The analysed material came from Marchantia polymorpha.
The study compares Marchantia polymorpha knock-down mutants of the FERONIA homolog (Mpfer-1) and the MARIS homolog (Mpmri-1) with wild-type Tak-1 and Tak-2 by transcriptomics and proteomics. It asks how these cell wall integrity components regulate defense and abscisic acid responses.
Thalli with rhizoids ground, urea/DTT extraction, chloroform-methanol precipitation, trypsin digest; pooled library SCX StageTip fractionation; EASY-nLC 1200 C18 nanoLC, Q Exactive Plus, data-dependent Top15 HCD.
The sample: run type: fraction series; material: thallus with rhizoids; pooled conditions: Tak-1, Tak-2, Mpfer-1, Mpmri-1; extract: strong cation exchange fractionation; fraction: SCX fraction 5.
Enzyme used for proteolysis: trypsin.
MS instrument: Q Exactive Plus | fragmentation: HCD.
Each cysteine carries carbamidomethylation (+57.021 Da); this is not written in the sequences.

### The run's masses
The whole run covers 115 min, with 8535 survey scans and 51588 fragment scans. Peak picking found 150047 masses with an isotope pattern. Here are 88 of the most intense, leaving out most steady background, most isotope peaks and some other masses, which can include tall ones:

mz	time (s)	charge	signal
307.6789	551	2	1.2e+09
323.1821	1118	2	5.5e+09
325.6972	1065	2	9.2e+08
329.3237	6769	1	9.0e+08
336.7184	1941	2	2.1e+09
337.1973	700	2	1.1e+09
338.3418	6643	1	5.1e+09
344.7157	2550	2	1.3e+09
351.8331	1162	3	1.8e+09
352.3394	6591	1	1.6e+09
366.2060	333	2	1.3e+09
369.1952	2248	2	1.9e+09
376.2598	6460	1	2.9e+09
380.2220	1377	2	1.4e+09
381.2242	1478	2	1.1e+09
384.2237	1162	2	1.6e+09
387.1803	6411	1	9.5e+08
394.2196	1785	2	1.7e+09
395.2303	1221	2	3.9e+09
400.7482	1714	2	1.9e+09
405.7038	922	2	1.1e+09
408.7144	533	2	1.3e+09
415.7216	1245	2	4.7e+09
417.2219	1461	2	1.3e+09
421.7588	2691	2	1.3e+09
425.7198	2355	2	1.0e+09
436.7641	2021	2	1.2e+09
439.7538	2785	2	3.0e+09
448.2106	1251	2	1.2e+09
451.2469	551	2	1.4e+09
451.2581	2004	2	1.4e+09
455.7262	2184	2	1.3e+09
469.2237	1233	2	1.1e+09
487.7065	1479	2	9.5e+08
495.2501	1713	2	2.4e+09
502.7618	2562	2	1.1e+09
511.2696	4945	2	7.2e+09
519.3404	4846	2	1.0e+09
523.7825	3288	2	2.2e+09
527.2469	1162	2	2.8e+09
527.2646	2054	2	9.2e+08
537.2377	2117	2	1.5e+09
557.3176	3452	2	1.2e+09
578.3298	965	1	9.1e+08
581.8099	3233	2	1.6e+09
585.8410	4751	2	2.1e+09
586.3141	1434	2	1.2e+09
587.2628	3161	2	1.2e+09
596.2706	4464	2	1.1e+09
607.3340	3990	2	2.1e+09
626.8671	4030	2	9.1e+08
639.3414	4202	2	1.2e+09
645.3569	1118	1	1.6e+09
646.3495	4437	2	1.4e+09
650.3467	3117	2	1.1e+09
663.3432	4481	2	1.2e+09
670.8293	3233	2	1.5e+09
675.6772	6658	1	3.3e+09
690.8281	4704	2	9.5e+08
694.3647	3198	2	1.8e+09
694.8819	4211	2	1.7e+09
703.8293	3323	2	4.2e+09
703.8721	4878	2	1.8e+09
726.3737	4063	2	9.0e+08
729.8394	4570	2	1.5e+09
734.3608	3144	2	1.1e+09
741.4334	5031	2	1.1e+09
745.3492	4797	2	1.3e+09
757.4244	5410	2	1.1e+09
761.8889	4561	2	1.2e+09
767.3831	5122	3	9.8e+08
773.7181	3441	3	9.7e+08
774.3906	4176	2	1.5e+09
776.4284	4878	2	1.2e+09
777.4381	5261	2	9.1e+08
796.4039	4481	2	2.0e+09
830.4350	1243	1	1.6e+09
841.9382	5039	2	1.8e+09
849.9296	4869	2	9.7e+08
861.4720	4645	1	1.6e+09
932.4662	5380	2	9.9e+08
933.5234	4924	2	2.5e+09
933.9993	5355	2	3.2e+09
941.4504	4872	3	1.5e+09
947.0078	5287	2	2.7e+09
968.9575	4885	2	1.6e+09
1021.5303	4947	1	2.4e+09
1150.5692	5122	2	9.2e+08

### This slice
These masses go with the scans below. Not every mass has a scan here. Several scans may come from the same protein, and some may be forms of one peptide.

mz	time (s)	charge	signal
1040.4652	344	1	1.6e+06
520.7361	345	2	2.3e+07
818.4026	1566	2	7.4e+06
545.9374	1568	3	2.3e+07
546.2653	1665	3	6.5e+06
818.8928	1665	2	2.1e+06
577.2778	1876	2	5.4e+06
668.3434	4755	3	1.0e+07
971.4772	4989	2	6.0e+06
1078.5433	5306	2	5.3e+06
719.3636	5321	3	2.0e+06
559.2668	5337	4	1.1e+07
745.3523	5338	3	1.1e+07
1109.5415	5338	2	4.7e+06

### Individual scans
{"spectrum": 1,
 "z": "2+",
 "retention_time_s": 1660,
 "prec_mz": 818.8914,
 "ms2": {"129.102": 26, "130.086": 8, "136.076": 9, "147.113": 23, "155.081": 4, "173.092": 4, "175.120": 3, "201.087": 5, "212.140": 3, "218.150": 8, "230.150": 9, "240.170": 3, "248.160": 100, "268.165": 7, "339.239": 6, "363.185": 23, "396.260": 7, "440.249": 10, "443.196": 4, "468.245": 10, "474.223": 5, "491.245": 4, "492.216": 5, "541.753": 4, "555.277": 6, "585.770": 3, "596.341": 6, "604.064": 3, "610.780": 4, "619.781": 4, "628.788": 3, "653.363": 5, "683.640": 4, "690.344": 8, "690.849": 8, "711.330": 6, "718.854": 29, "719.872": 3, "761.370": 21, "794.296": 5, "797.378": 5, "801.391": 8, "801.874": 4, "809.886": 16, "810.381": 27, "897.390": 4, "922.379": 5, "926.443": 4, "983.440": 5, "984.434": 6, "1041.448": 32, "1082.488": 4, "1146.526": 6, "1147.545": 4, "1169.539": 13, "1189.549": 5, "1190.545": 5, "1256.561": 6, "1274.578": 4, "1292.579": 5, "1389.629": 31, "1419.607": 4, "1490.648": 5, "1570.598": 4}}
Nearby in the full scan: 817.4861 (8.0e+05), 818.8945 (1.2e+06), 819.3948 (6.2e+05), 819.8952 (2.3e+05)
Fragment ions: y1+ = 147.113; y2+ = 248.160; y3+ = 363.185; y4+ = 491.245; y6+ = 711.330; y8+ = 897.390; y9+ = 984.434; y10+ = 1041.448; y11+ = 1169.539; y13++ = 690.344; y14++ = 718.854; b2+ = 201.087; b5+ = 468.245; b6+ = 596.341; b7+ = 653.363; b14+ = 1389.629; y1-H2O+ = 129.102; y1-NH3+ = 130.086; y2-H2O+ = 230.150; y4-NH3+ = 474.223; a2+ = 173.092; a5+ = 440.249; precursor-H2O++ = 809.886; precursor-NH3++ = 810.381; int(GP) = 155.081; int(GPL) = 268.165; int(PLK) = 339.239; int(GPLK) = 396.260; imm Y = 136.076; y13++ iso1 = 690.849
Best hit: AEGPLKGSGEGYQN(+0.98)TK, probability 99%

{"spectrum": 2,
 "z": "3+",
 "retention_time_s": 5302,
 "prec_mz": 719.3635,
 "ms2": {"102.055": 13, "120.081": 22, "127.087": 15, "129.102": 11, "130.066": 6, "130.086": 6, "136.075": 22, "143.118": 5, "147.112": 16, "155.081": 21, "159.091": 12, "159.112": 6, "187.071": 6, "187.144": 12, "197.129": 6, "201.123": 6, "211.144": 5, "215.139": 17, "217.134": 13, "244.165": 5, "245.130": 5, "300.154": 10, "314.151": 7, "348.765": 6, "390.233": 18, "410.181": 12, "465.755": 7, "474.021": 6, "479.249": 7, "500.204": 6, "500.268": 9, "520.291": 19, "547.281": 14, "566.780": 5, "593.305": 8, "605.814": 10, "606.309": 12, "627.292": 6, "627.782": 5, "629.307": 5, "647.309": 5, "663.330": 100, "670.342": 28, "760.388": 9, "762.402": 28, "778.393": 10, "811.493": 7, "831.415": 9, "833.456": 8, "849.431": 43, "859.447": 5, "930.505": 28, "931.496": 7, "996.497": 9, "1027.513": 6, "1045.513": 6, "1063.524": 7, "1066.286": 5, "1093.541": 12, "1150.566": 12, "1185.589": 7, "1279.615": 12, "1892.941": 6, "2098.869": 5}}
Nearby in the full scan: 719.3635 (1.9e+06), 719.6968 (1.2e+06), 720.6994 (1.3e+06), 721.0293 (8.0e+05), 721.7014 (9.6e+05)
Fragment ions: y1+ = 147.112; y4+ = 390.233; y6+ = 606.309; y7+ = 663.330; y8+ = 762.402; y9+ = 849.431; y10+ = 996.497; y11+ = 1093.541; y11++ = 547.281; y12+ = 1150.566; y13+ = 1279.615; b2+ = 215.139; b4+ = 479.249; b7+ = 778.393; b10+ = 1063.524; y1-H2O+ = 129.102; y1-NH3+ = 130.086; y9-H2O+ = 831.415; y12-H2O++ = 566.780; b2-H2O+ = 197.129; b7-H2O+ = 760.388; b8-H2O+ = 859.447; b10-H2O+ = 1045.513; a2+ = 187.144; int(GP-CO) = 127.087; int(GP) = 155.081; int(DA) = 187.071; int(PF-CO) = 217.134; int(PF) = 245.130; int(LDA) = 300.154; imm E = 102.055; imm F = 120.081; imm Y = 136.075
Best hit: LTYTLDAVEGPFSVGTDGSVK, probability 99%

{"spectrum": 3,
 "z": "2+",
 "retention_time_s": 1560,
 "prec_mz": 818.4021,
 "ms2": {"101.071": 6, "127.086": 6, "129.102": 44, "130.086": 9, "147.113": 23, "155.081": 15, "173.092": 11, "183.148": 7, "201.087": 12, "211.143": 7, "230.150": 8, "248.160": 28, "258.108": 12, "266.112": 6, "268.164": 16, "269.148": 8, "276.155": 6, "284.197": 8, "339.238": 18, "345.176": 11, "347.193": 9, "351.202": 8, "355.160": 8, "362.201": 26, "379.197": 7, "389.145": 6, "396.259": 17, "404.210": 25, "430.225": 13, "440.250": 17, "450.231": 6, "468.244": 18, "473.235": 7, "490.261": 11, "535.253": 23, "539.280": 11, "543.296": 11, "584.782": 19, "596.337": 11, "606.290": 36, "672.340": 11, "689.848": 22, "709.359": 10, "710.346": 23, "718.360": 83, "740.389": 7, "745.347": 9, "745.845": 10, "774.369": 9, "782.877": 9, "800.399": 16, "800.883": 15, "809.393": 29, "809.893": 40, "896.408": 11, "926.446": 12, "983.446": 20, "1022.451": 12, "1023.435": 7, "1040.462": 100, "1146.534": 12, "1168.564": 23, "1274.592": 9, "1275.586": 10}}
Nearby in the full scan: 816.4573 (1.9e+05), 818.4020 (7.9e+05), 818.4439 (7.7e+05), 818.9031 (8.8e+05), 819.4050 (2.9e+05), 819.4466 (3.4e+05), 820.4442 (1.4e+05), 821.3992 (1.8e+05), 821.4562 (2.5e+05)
Relative to scan 1, the neutral mass is about 0.98 Da lighter. Shared peaks include that scan's b2+, b5+, b6+, y1+ and y2+. Shifted by that mass: scan 1's y3+ to 362.201, y4+ to 490.261, y6+ to 710.346, y8+ to 896.408, y9+ to 983.446.
Fragment ions: y1+ = 147.113; y2+ = 248.160; y3+ = 362.201; y4+ = 490.261; y6+ = 710.346; y8+ = 896.408; y9+ = 983.446; y10+ = 1040.462; y11+ = 1168.564; y11++ = 584.782; y13++ = 689.848; y14++ = 718.360; y15++ = 782.877; b2+ = 201.087; b3+ = 258.108; b4+ = 355.160; b5+ = 468.244; b6+ = 596.337; b8+ = 740.389; b12+ = 1146.534; b13+ = 1274.592; b15++ = 745.347; y1-H2O+ = 129.102; y1-NH3+ = 130.086; y2-H2O+ = 230.150; y3-NH3+ = 345.176; y4-NH3+ = 473.235; y10-H2O+ = 1022.451; y10-NH3+ = 1023.435; y14-H2O++ = 709.359; y15-NH3++ = 774.369; b5-H2O+ = 450.231; a2+ = 173.092; a5+ = 440.250; precursor-H2O++ = 809.393; precursor-NH3++ = 809.893; int(GP-CO) = 127.086; int(GP) = 155.081; int(PL-CO) = 183.148; int(PL) = 211.143; int(GPL) = 268.164; int(PLK) = 339.238; int(GPLK) = 396.259; imm Q = 101.071; b15++ iso1 = 745.845; b13+ iso1 = 1275.586
Best hit: AEGPLKGSGEGYQNTK, probability 99%

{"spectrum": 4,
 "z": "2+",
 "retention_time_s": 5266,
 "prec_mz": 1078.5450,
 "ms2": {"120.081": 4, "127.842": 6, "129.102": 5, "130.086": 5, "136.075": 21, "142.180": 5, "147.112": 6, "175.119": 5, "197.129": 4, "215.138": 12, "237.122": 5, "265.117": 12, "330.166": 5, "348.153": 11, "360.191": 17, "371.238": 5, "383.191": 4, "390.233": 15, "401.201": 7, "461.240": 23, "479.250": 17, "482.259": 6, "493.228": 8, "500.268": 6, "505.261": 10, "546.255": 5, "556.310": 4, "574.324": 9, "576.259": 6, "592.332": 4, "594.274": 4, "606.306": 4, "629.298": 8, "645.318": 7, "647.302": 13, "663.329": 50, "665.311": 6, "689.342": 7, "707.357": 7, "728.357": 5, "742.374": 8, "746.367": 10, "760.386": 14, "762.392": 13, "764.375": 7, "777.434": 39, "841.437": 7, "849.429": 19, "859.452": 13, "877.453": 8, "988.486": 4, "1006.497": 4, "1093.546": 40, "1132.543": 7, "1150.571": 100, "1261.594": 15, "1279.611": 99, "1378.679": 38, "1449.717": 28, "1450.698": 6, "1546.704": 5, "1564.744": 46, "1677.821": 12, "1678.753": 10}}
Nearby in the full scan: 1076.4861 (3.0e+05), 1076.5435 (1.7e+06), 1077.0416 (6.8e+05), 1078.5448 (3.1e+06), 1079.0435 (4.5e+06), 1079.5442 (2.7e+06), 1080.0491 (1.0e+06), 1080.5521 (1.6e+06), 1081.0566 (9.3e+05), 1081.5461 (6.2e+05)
The same neutral mass as scan 2, at another charge. The peaks in common include that scan's y4+, y6+, y7+, y8+, y9+, y11+, y12+ and y13+.
Fragment ions: y1+ = 147.112; y4+ = 390.233; y5+ = 505.261; y6+ = 606.306; y7+ = 663.329; y8+ = 762.392; y9+ = 849.429; y11+ = 1093.546; y12+ = 1150.571; y13+ = 1279.611; y14+ = 1378.679; y15+ = 1449.717; y16+ = 1564.744; y17+ = 1677.821; b2+ = 215.138; b4+ = 479.250; b5+ = 592.332; b6+ = 707.357; b8+ = 877.453; b9+ = 1006.497; y1-H2O+ = 129.102; y1-NH3+ = 130.086; y7-H2O+ = 645.318; y13-H2O+ = 1261.594; b2-H2O+ = 197.129; b3-H2O+ = 360.191; b4-H2O+ = 461.240; b5-H2O+ = 574.324; b6-H2O+ = 689.342; b7-H2O+ = 760.386; b8-H2O+ = 859.452; b9-H2O+ = 988.486; int(TY-CO) = 237.122; int(TY) = 265.117; int(TLD) = 330.166; int(VEGP) = 383.191; int(TLDA) = 401.201; int(YTLD) = 493.228; imm F = 120.081; imm Y = 136.075
Best hit: LTYTLDAVEGPFSVGTDGSVK, probability 99%

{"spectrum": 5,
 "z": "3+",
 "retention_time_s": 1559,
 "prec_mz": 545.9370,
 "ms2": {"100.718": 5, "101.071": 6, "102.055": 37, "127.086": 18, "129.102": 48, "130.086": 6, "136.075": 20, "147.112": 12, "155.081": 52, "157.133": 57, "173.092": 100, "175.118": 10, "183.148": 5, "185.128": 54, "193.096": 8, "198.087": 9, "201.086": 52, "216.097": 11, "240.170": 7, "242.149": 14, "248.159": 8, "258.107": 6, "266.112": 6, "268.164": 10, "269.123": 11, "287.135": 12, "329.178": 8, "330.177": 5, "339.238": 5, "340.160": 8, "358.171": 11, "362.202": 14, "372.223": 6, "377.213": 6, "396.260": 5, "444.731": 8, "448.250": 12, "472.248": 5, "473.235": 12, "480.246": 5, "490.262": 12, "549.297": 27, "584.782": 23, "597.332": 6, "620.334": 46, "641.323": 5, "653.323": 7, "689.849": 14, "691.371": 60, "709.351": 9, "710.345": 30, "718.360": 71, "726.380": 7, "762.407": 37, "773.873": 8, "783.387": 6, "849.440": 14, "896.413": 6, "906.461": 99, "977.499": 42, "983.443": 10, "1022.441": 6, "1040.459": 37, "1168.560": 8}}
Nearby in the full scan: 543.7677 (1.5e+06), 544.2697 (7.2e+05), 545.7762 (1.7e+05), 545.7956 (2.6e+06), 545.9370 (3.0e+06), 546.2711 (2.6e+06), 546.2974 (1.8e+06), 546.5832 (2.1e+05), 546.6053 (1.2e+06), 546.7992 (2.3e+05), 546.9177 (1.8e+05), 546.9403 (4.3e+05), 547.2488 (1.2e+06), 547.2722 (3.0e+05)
The same neutral mass as scan 3, at another charge and at about the same time. Recurring here: that scan's y6+, y8+, y9+, y10+, y11+, y11++, y13++ and y14++.
Fragment ions: y1+ = 147.112; y2+ = 248.159; y3+ = 362.202; y4+ = 490.262; y5+ = 653.323; y6+ = 710.345; y8+ = 896.413; y9+ = 983.443; y10+ = 1040.459; y11+ = 1168.560; y11++ = 584.782; y12++ = 641.323; y13++ = 689.849; y14++ = 718.360; b2+ = 201.086; b3+ = 258.107; y1-H2O+ = 129.102; y1-NH3+ = 130.086; y4-H2O+ = 472.248; y4-NH3+ = 473.235; y10-H2O+ = 1022.441; y14-H2O++ = 709.351; y15-H2O++ = 773.873; a2+ = 173.092; int(GPL) = 268.164; int(KGSG) = 330.177; int(PLK) = 339.238; int(GPLK) = 396.260; imm Q = 101.071; imm E = 102.055; imm Y = 136.075
Best hit: AEGPLKGSGEGYQNTK, probability 99%
Likely also present: IAGSAAATATTR, charge 2, m/z 545.80; its peaks: y1+ = 175.118; b2+ = 185.128; b3+ = 242.149; b4+ = 329.178; y3+ = 377.213; y4+ = 448.250; y5+ = 549.297; y6+ = 620.334; y7+ = 691.371; y8+ = 762.407; y9+ = 849.440; y10+ = 906.461; y11+ = 977.499

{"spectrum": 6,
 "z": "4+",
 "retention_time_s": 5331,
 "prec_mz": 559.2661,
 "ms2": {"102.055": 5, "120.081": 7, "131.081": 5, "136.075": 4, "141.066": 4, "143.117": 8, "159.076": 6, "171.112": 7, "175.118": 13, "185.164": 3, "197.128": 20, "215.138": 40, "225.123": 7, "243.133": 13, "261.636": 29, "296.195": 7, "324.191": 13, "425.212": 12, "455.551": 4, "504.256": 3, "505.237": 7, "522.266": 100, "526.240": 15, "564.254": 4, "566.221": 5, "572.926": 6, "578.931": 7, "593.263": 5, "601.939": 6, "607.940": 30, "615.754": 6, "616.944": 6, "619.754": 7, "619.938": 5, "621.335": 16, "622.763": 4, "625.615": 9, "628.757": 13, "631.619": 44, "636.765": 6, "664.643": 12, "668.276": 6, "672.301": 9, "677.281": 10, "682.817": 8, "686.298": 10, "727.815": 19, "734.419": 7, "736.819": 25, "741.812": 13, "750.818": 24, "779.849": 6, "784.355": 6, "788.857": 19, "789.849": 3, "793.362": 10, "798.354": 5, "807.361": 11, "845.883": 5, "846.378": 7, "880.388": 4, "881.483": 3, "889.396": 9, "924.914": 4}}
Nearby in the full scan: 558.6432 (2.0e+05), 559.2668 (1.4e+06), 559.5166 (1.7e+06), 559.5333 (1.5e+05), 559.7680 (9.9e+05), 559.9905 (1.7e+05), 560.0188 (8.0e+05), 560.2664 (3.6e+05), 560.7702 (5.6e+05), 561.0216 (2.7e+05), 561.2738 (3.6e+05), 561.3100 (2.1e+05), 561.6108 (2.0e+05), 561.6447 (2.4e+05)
Fragment ions: y1+ = 175.118; y3+ = 425.212; y4+ = 522.266; y4++ = 261.636; y5+ = 621.335; y6+ = 734.419; y7+ = 881.483; y14++ = 788.857; b2+ = 243.133; y4-H2O+ = 504.256; y4-NH3+ = 505.237; y14-H2O++ = 779.849; b2-H2O+ = 225.123; b3-H2O+ = 324.191; a1+ = 102.055; a2+ = 215.138; int(AS-CO) = 131.081; int(AS-H2O) = 141.066; int(VA-CO) = 143.117; int(AS) = 159.076; int(VA) = 171.112; int(VP) = 197.128; imm F = 120.081; imm Y = 136.075
Best hit: ELVASGTPDSFGGPFLVPSYR, carrying a calcium ion in place of two protons (+37.947 Da) at an undetermined site, probability 40%

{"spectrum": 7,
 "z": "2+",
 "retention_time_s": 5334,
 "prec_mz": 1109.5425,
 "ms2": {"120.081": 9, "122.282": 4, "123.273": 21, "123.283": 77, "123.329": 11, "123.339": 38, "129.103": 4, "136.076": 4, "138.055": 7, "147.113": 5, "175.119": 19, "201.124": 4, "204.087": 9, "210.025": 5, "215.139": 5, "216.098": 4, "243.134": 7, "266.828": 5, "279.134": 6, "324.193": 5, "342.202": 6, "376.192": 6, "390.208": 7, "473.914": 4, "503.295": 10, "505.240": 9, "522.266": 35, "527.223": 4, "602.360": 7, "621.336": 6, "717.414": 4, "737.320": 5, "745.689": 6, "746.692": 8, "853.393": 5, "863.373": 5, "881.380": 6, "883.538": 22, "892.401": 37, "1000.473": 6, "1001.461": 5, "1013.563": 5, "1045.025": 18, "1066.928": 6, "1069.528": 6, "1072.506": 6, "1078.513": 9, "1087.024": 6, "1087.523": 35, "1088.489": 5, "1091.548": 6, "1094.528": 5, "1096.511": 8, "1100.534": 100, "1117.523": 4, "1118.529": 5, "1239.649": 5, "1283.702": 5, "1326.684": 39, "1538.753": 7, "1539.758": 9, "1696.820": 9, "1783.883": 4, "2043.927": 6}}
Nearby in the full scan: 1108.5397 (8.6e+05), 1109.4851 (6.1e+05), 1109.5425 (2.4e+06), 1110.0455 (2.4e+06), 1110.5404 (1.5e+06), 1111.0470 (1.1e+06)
Fragment ions: no ion series assigned
Best hit: no confident match

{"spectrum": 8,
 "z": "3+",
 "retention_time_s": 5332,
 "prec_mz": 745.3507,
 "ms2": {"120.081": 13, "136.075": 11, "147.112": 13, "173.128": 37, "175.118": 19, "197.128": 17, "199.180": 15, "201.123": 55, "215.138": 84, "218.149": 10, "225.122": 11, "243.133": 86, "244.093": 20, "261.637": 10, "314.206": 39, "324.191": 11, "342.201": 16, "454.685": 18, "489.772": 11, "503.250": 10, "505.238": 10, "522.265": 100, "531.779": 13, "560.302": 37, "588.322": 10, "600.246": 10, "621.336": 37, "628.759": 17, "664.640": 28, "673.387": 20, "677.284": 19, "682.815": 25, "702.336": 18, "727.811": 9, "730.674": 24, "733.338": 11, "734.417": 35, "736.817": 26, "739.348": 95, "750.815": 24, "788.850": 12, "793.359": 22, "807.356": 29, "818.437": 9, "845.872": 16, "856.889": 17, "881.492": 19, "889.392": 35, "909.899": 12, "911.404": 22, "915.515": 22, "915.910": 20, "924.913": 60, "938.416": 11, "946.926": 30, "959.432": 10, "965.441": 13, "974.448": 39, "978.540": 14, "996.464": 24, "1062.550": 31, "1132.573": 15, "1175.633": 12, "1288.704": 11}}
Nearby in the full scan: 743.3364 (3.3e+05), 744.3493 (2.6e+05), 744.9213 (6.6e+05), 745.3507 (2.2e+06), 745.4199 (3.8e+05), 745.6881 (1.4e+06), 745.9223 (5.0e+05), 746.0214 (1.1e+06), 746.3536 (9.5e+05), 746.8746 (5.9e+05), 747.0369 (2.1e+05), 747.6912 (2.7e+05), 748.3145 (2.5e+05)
Fragment ions: y1+ = 175.118; y4+ = 522.265; y4++ = 261.637; y5+ = 621.336; y6+ = 734.417; y7+ = 881.492; y8+ = 978.540; y8++ = 489.772; y14++ = 788.850; y17++ = 911.404; y18++ = 946.926; y19++ = 996.464; y19+++ = 664.640; y20+++ = 702.336; b2+ = 243.133; b3+ = 342.201; y4-NH3+ = 505.238; y18-NH3++ = 938.416; b2-H2O+ = 225.122; b3-H2O+ = 324.191; a2+ = 215.138; a3+ = 314.206; precursor-H2O+++ = 739.348; int(VP) = 197.128; imm F = 120.081; imm Y = 136.075
Best hit: ELVASGTPDSFGGPFLVPSYR with a calcium ion in place of two protons (+37.947 Da); the site is not settled, probability 90%

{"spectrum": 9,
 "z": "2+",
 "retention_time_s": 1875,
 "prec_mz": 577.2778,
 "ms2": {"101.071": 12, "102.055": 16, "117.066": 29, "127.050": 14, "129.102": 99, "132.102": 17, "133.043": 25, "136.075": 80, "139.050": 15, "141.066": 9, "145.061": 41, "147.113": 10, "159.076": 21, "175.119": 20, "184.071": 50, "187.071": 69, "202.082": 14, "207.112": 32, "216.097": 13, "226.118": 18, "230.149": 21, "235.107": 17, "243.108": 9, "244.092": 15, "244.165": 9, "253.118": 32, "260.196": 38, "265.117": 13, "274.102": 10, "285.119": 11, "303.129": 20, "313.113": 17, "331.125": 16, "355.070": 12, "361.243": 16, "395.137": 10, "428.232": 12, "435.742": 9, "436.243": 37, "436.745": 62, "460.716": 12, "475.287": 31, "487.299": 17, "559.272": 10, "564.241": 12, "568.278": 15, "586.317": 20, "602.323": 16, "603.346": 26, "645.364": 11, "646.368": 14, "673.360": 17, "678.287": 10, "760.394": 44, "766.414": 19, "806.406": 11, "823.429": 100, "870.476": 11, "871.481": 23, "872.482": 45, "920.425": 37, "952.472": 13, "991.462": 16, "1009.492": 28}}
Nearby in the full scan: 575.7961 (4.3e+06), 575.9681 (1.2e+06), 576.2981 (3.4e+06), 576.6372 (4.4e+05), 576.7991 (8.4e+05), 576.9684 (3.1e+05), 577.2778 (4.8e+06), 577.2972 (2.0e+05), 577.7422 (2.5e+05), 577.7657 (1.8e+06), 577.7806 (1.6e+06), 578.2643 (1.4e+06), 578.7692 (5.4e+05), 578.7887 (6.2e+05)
Fragment ions: y1+ = 132.102; y2+ = 260.196; y3+ = 361.243; y4+ = 475.287; y5+ = 603.346; y6+ = 766.414; y7+ = 823.429; y8+ = 952.472; y9+ = 1009.492; b2+ = 145.061; b3+ = 202.082; b4+ = 331.125; y5-NH3+ = 586.317; y7-NH3+ = 806.406; b2-H2O+ = 127.050; b3-H2O+ = 184.071; b4-H2O+ = 313.113; a2+ = 117.066; a4+ = 303.129; int(GEG) = 244.092; int(SGE) = 274.102; imm Q = 101.071; imm E = 102.055; imm Y = 136.075
Best hit: GSGEGYQNTKL, probability 99%

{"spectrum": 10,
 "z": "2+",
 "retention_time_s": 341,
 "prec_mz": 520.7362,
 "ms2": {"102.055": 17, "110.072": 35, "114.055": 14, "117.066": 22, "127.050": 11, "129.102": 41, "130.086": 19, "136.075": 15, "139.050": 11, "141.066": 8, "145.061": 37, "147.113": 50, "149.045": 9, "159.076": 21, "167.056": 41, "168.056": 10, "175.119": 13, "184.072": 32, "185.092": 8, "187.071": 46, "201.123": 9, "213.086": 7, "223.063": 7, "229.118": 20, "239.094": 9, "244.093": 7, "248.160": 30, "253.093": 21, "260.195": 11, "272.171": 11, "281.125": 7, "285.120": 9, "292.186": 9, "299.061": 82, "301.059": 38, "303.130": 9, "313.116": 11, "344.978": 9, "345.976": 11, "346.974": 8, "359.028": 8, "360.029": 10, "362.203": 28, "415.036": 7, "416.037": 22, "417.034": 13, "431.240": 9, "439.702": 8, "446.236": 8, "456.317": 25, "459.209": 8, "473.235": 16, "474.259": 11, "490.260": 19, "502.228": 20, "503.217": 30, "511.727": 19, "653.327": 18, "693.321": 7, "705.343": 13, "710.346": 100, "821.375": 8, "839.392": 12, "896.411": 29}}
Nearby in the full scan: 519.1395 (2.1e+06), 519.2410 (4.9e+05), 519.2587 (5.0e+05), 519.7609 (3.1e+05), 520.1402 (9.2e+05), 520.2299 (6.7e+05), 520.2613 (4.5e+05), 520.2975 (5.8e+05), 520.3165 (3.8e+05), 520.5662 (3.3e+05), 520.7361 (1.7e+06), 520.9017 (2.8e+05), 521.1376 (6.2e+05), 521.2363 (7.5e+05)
Compared with scan 9, this peptide measures about 113.08 Da lighter. Shared peaks include that scan's b2+. Shifted by that mass: that scan's y2+ to 147.113 (y1+ here), y3+ to 248.160 (y2+ here), y4+ to 362.203 (y3+ here), y5+ to 490.260 (y4+ here), y6+ to 653.327 (y5+ here).
Fragment ions: y1+ = 147.113; y2+ = 248.160; y3+ = 362.203; y4+ = 490.260; y5+ = 653.327; y6+ = 710.346; y7+ = 839.392; y8+ = 896.411; b2+ = 145.061; y1-H2O+ = 129.102; y1-NH3+ = 130.086; y4-NH3+ = 473.235; y6-NH3+ = 693.321; y7-H2O+ = 821.375; y8-H2O++ = 439.702; b2-H2O+ = 127.050; b3-H2O+ = 184.072; b4-H2O+ = 313.116; a2+ = 117.066; precursor-H2O++ = 511.727; int(GEG) = 244.093; imm E = 102.055; imm Y = 136.075
Best hit: GSGEGYQNTK, probability 99%

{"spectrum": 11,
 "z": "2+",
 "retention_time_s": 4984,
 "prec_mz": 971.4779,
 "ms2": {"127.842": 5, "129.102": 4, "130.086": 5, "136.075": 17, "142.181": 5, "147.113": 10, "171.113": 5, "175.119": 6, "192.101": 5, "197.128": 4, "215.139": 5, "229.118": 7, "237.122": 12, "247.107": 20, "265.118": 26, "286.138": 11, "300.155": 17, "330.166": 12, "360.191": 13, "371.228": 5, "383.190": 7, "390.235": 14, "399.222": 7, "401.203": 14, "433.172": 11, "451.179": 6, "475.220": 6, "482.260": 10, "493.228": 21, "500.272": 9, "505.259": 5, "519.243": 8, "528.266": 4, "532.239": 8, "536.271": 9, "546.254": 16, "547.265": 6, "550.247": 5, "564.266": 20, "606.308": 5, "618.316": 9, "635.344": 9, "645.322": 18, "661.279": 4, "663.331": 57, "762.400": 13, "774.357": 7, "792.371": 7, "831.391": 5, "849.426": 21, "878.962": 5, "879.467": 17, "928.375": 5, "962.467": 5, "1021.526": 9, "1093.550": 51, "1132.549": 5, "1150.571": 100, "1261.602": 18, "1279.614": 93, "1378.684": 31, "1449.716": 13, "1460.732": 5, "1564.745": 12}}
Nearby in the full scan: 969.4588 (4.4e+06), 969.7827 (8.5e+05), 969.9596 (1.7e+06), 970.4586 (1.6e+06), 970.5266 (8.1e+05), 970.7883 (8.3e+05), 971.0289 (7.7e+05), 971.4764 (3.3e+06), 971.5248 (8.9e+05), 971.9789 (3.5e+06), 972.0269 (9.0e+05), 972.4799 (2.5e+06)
Relative to scan 2, the neutral mass is about 214.13 Da lighter. The peaks in common include scan 2's y1+, y4+, y6+, y8+, y9+, y11+ and y12+. Moved by the same mass: scan 2's b4+ to 265.118 (b2+ here), b7+ to 564.266 (b5+ here).
Fragment ions: y1+ = 147.113; y4+ = 390.235; y5+ = 505.259; y6+ = 606.308; y8+ = 762.400; y9+ = 849.426; y11+ = 1093.550; y12+ = 1150.571; y14+ = 1378.684; y15+ = 1449.716; y16+ = 1564.745; b2+ = 265.118; b4+ = 493.228; b5+ = 564.266; b6+ = 663.331; b7+ = 792.371; b12+ = 1279.614; y1-H2O+ = 129.102; y1-NH3+ = 130.086; y12-H2O+ = 1132.549; b2-H2O+ = 247.107; b3-H2O+ = 360.191; b4-H2O+ = 475.220; b5-H2O+ = 546.254; b6-H2O+ = 645.322; b7-H2O+ = 774.357; b8-H2O+ = 831.391; b12-H2O+ = 1261.602; a2+ = 237.122; a5+ = 536.271; precursor-H2O++ = 962.467; int(AV) = 171.113; int(TL-H2O) = 197.128; int(TL) = 215.139; int(LD) = 229.118; int(DAV) = 286.138; int(LDA) = 300.155; int(TLD) = 330.166; int(VEGP) = 383.190; int(LDAV) = 399.222; int(TLDA) = 401.203; imm Y = 136.075
Best hit: YTLDAVEGPFSVGTDGSVK, probability 99%

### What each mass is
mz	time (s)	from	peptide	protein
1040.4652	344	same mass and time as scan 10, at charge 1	GSGEGYQNTK	33 kDa subunit of oxygen evolving system of photosystem II (A0A176WD99)
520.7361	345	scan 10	GSGEGYQNTK	33 kDa subunit of oxygen evolving system of photosystem II (A0A176WD99)
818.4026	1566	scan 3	AEGPLKGSGEGYQNTK	33 kDa subunit of oxygen evolving system of photosystem II (A0A176WD99)
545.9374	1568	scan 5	AEGPLKGSGEGYQNTK	33 kDa subunit of oxygen evolving system of photosystem II (A0A176WD99)
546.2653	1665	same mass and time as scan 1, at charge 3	AEGPLKGSGEGYQN(+0.98)TK	33 kDa subunit of oxygen evolving system of photosystem II (A0A176WD99)
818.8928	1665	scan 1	AEGPLKGSGEGYQN(+0.98)TK	33 kDa subunit of oxygen evolving system of photosystem II (A0A176WD99)
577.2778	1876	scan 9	GSGEGYQNTKL	33 kDa subunit of oxygen evolving system of photosystem II (A0A176WD99)
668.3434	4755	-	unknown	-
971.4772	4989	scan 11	YTLDAVEGPFSVGTDGSVK	33 kDa subunit of oxygen evolving system of photosystem II (A0A176WD99)
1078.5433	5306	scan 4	LTYTLDAVEGPFSVGTDGSVK	33 kDa subunit of oxygen evolving system of photosystem II (A0A176WD99)
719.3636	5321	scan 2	LTYTLDAVEGPFSVGTDGSVK	33 kDa subunit of oxygen evolving system of photosystem II (A0A176WD99)
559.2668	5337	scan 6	ELVASGTPDSFGGPFLVPSYR plus a calcium ion in place of two protons (+37.947 Da), site not determined (only a guess)	33 kDa subunit of oxygen evolving system of photosystem II (A0A176WD99), if the peptide is right
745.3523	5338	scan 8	ELVASGTPDSFGGPFLVPSYR with a calcium ion in place of two protons (+37.947 Da); the site is not settled	33 kDa subunit of oxygen evolving system of photosystem II (A0A176WD99)
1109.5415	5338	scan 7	unknown	-

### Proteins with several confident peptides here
- Scans 1, 2, 3, 4, 5, 8, 9, 10 and 11: 6 peptides of 33 kDa subunit of oxygen evolving system of photosystem II (AXG93_4295s1910, A0A176WD99). These scans cover residues 144-160, 164-184 and 214-234 of its 329 residues. Scan 6 may belong here too.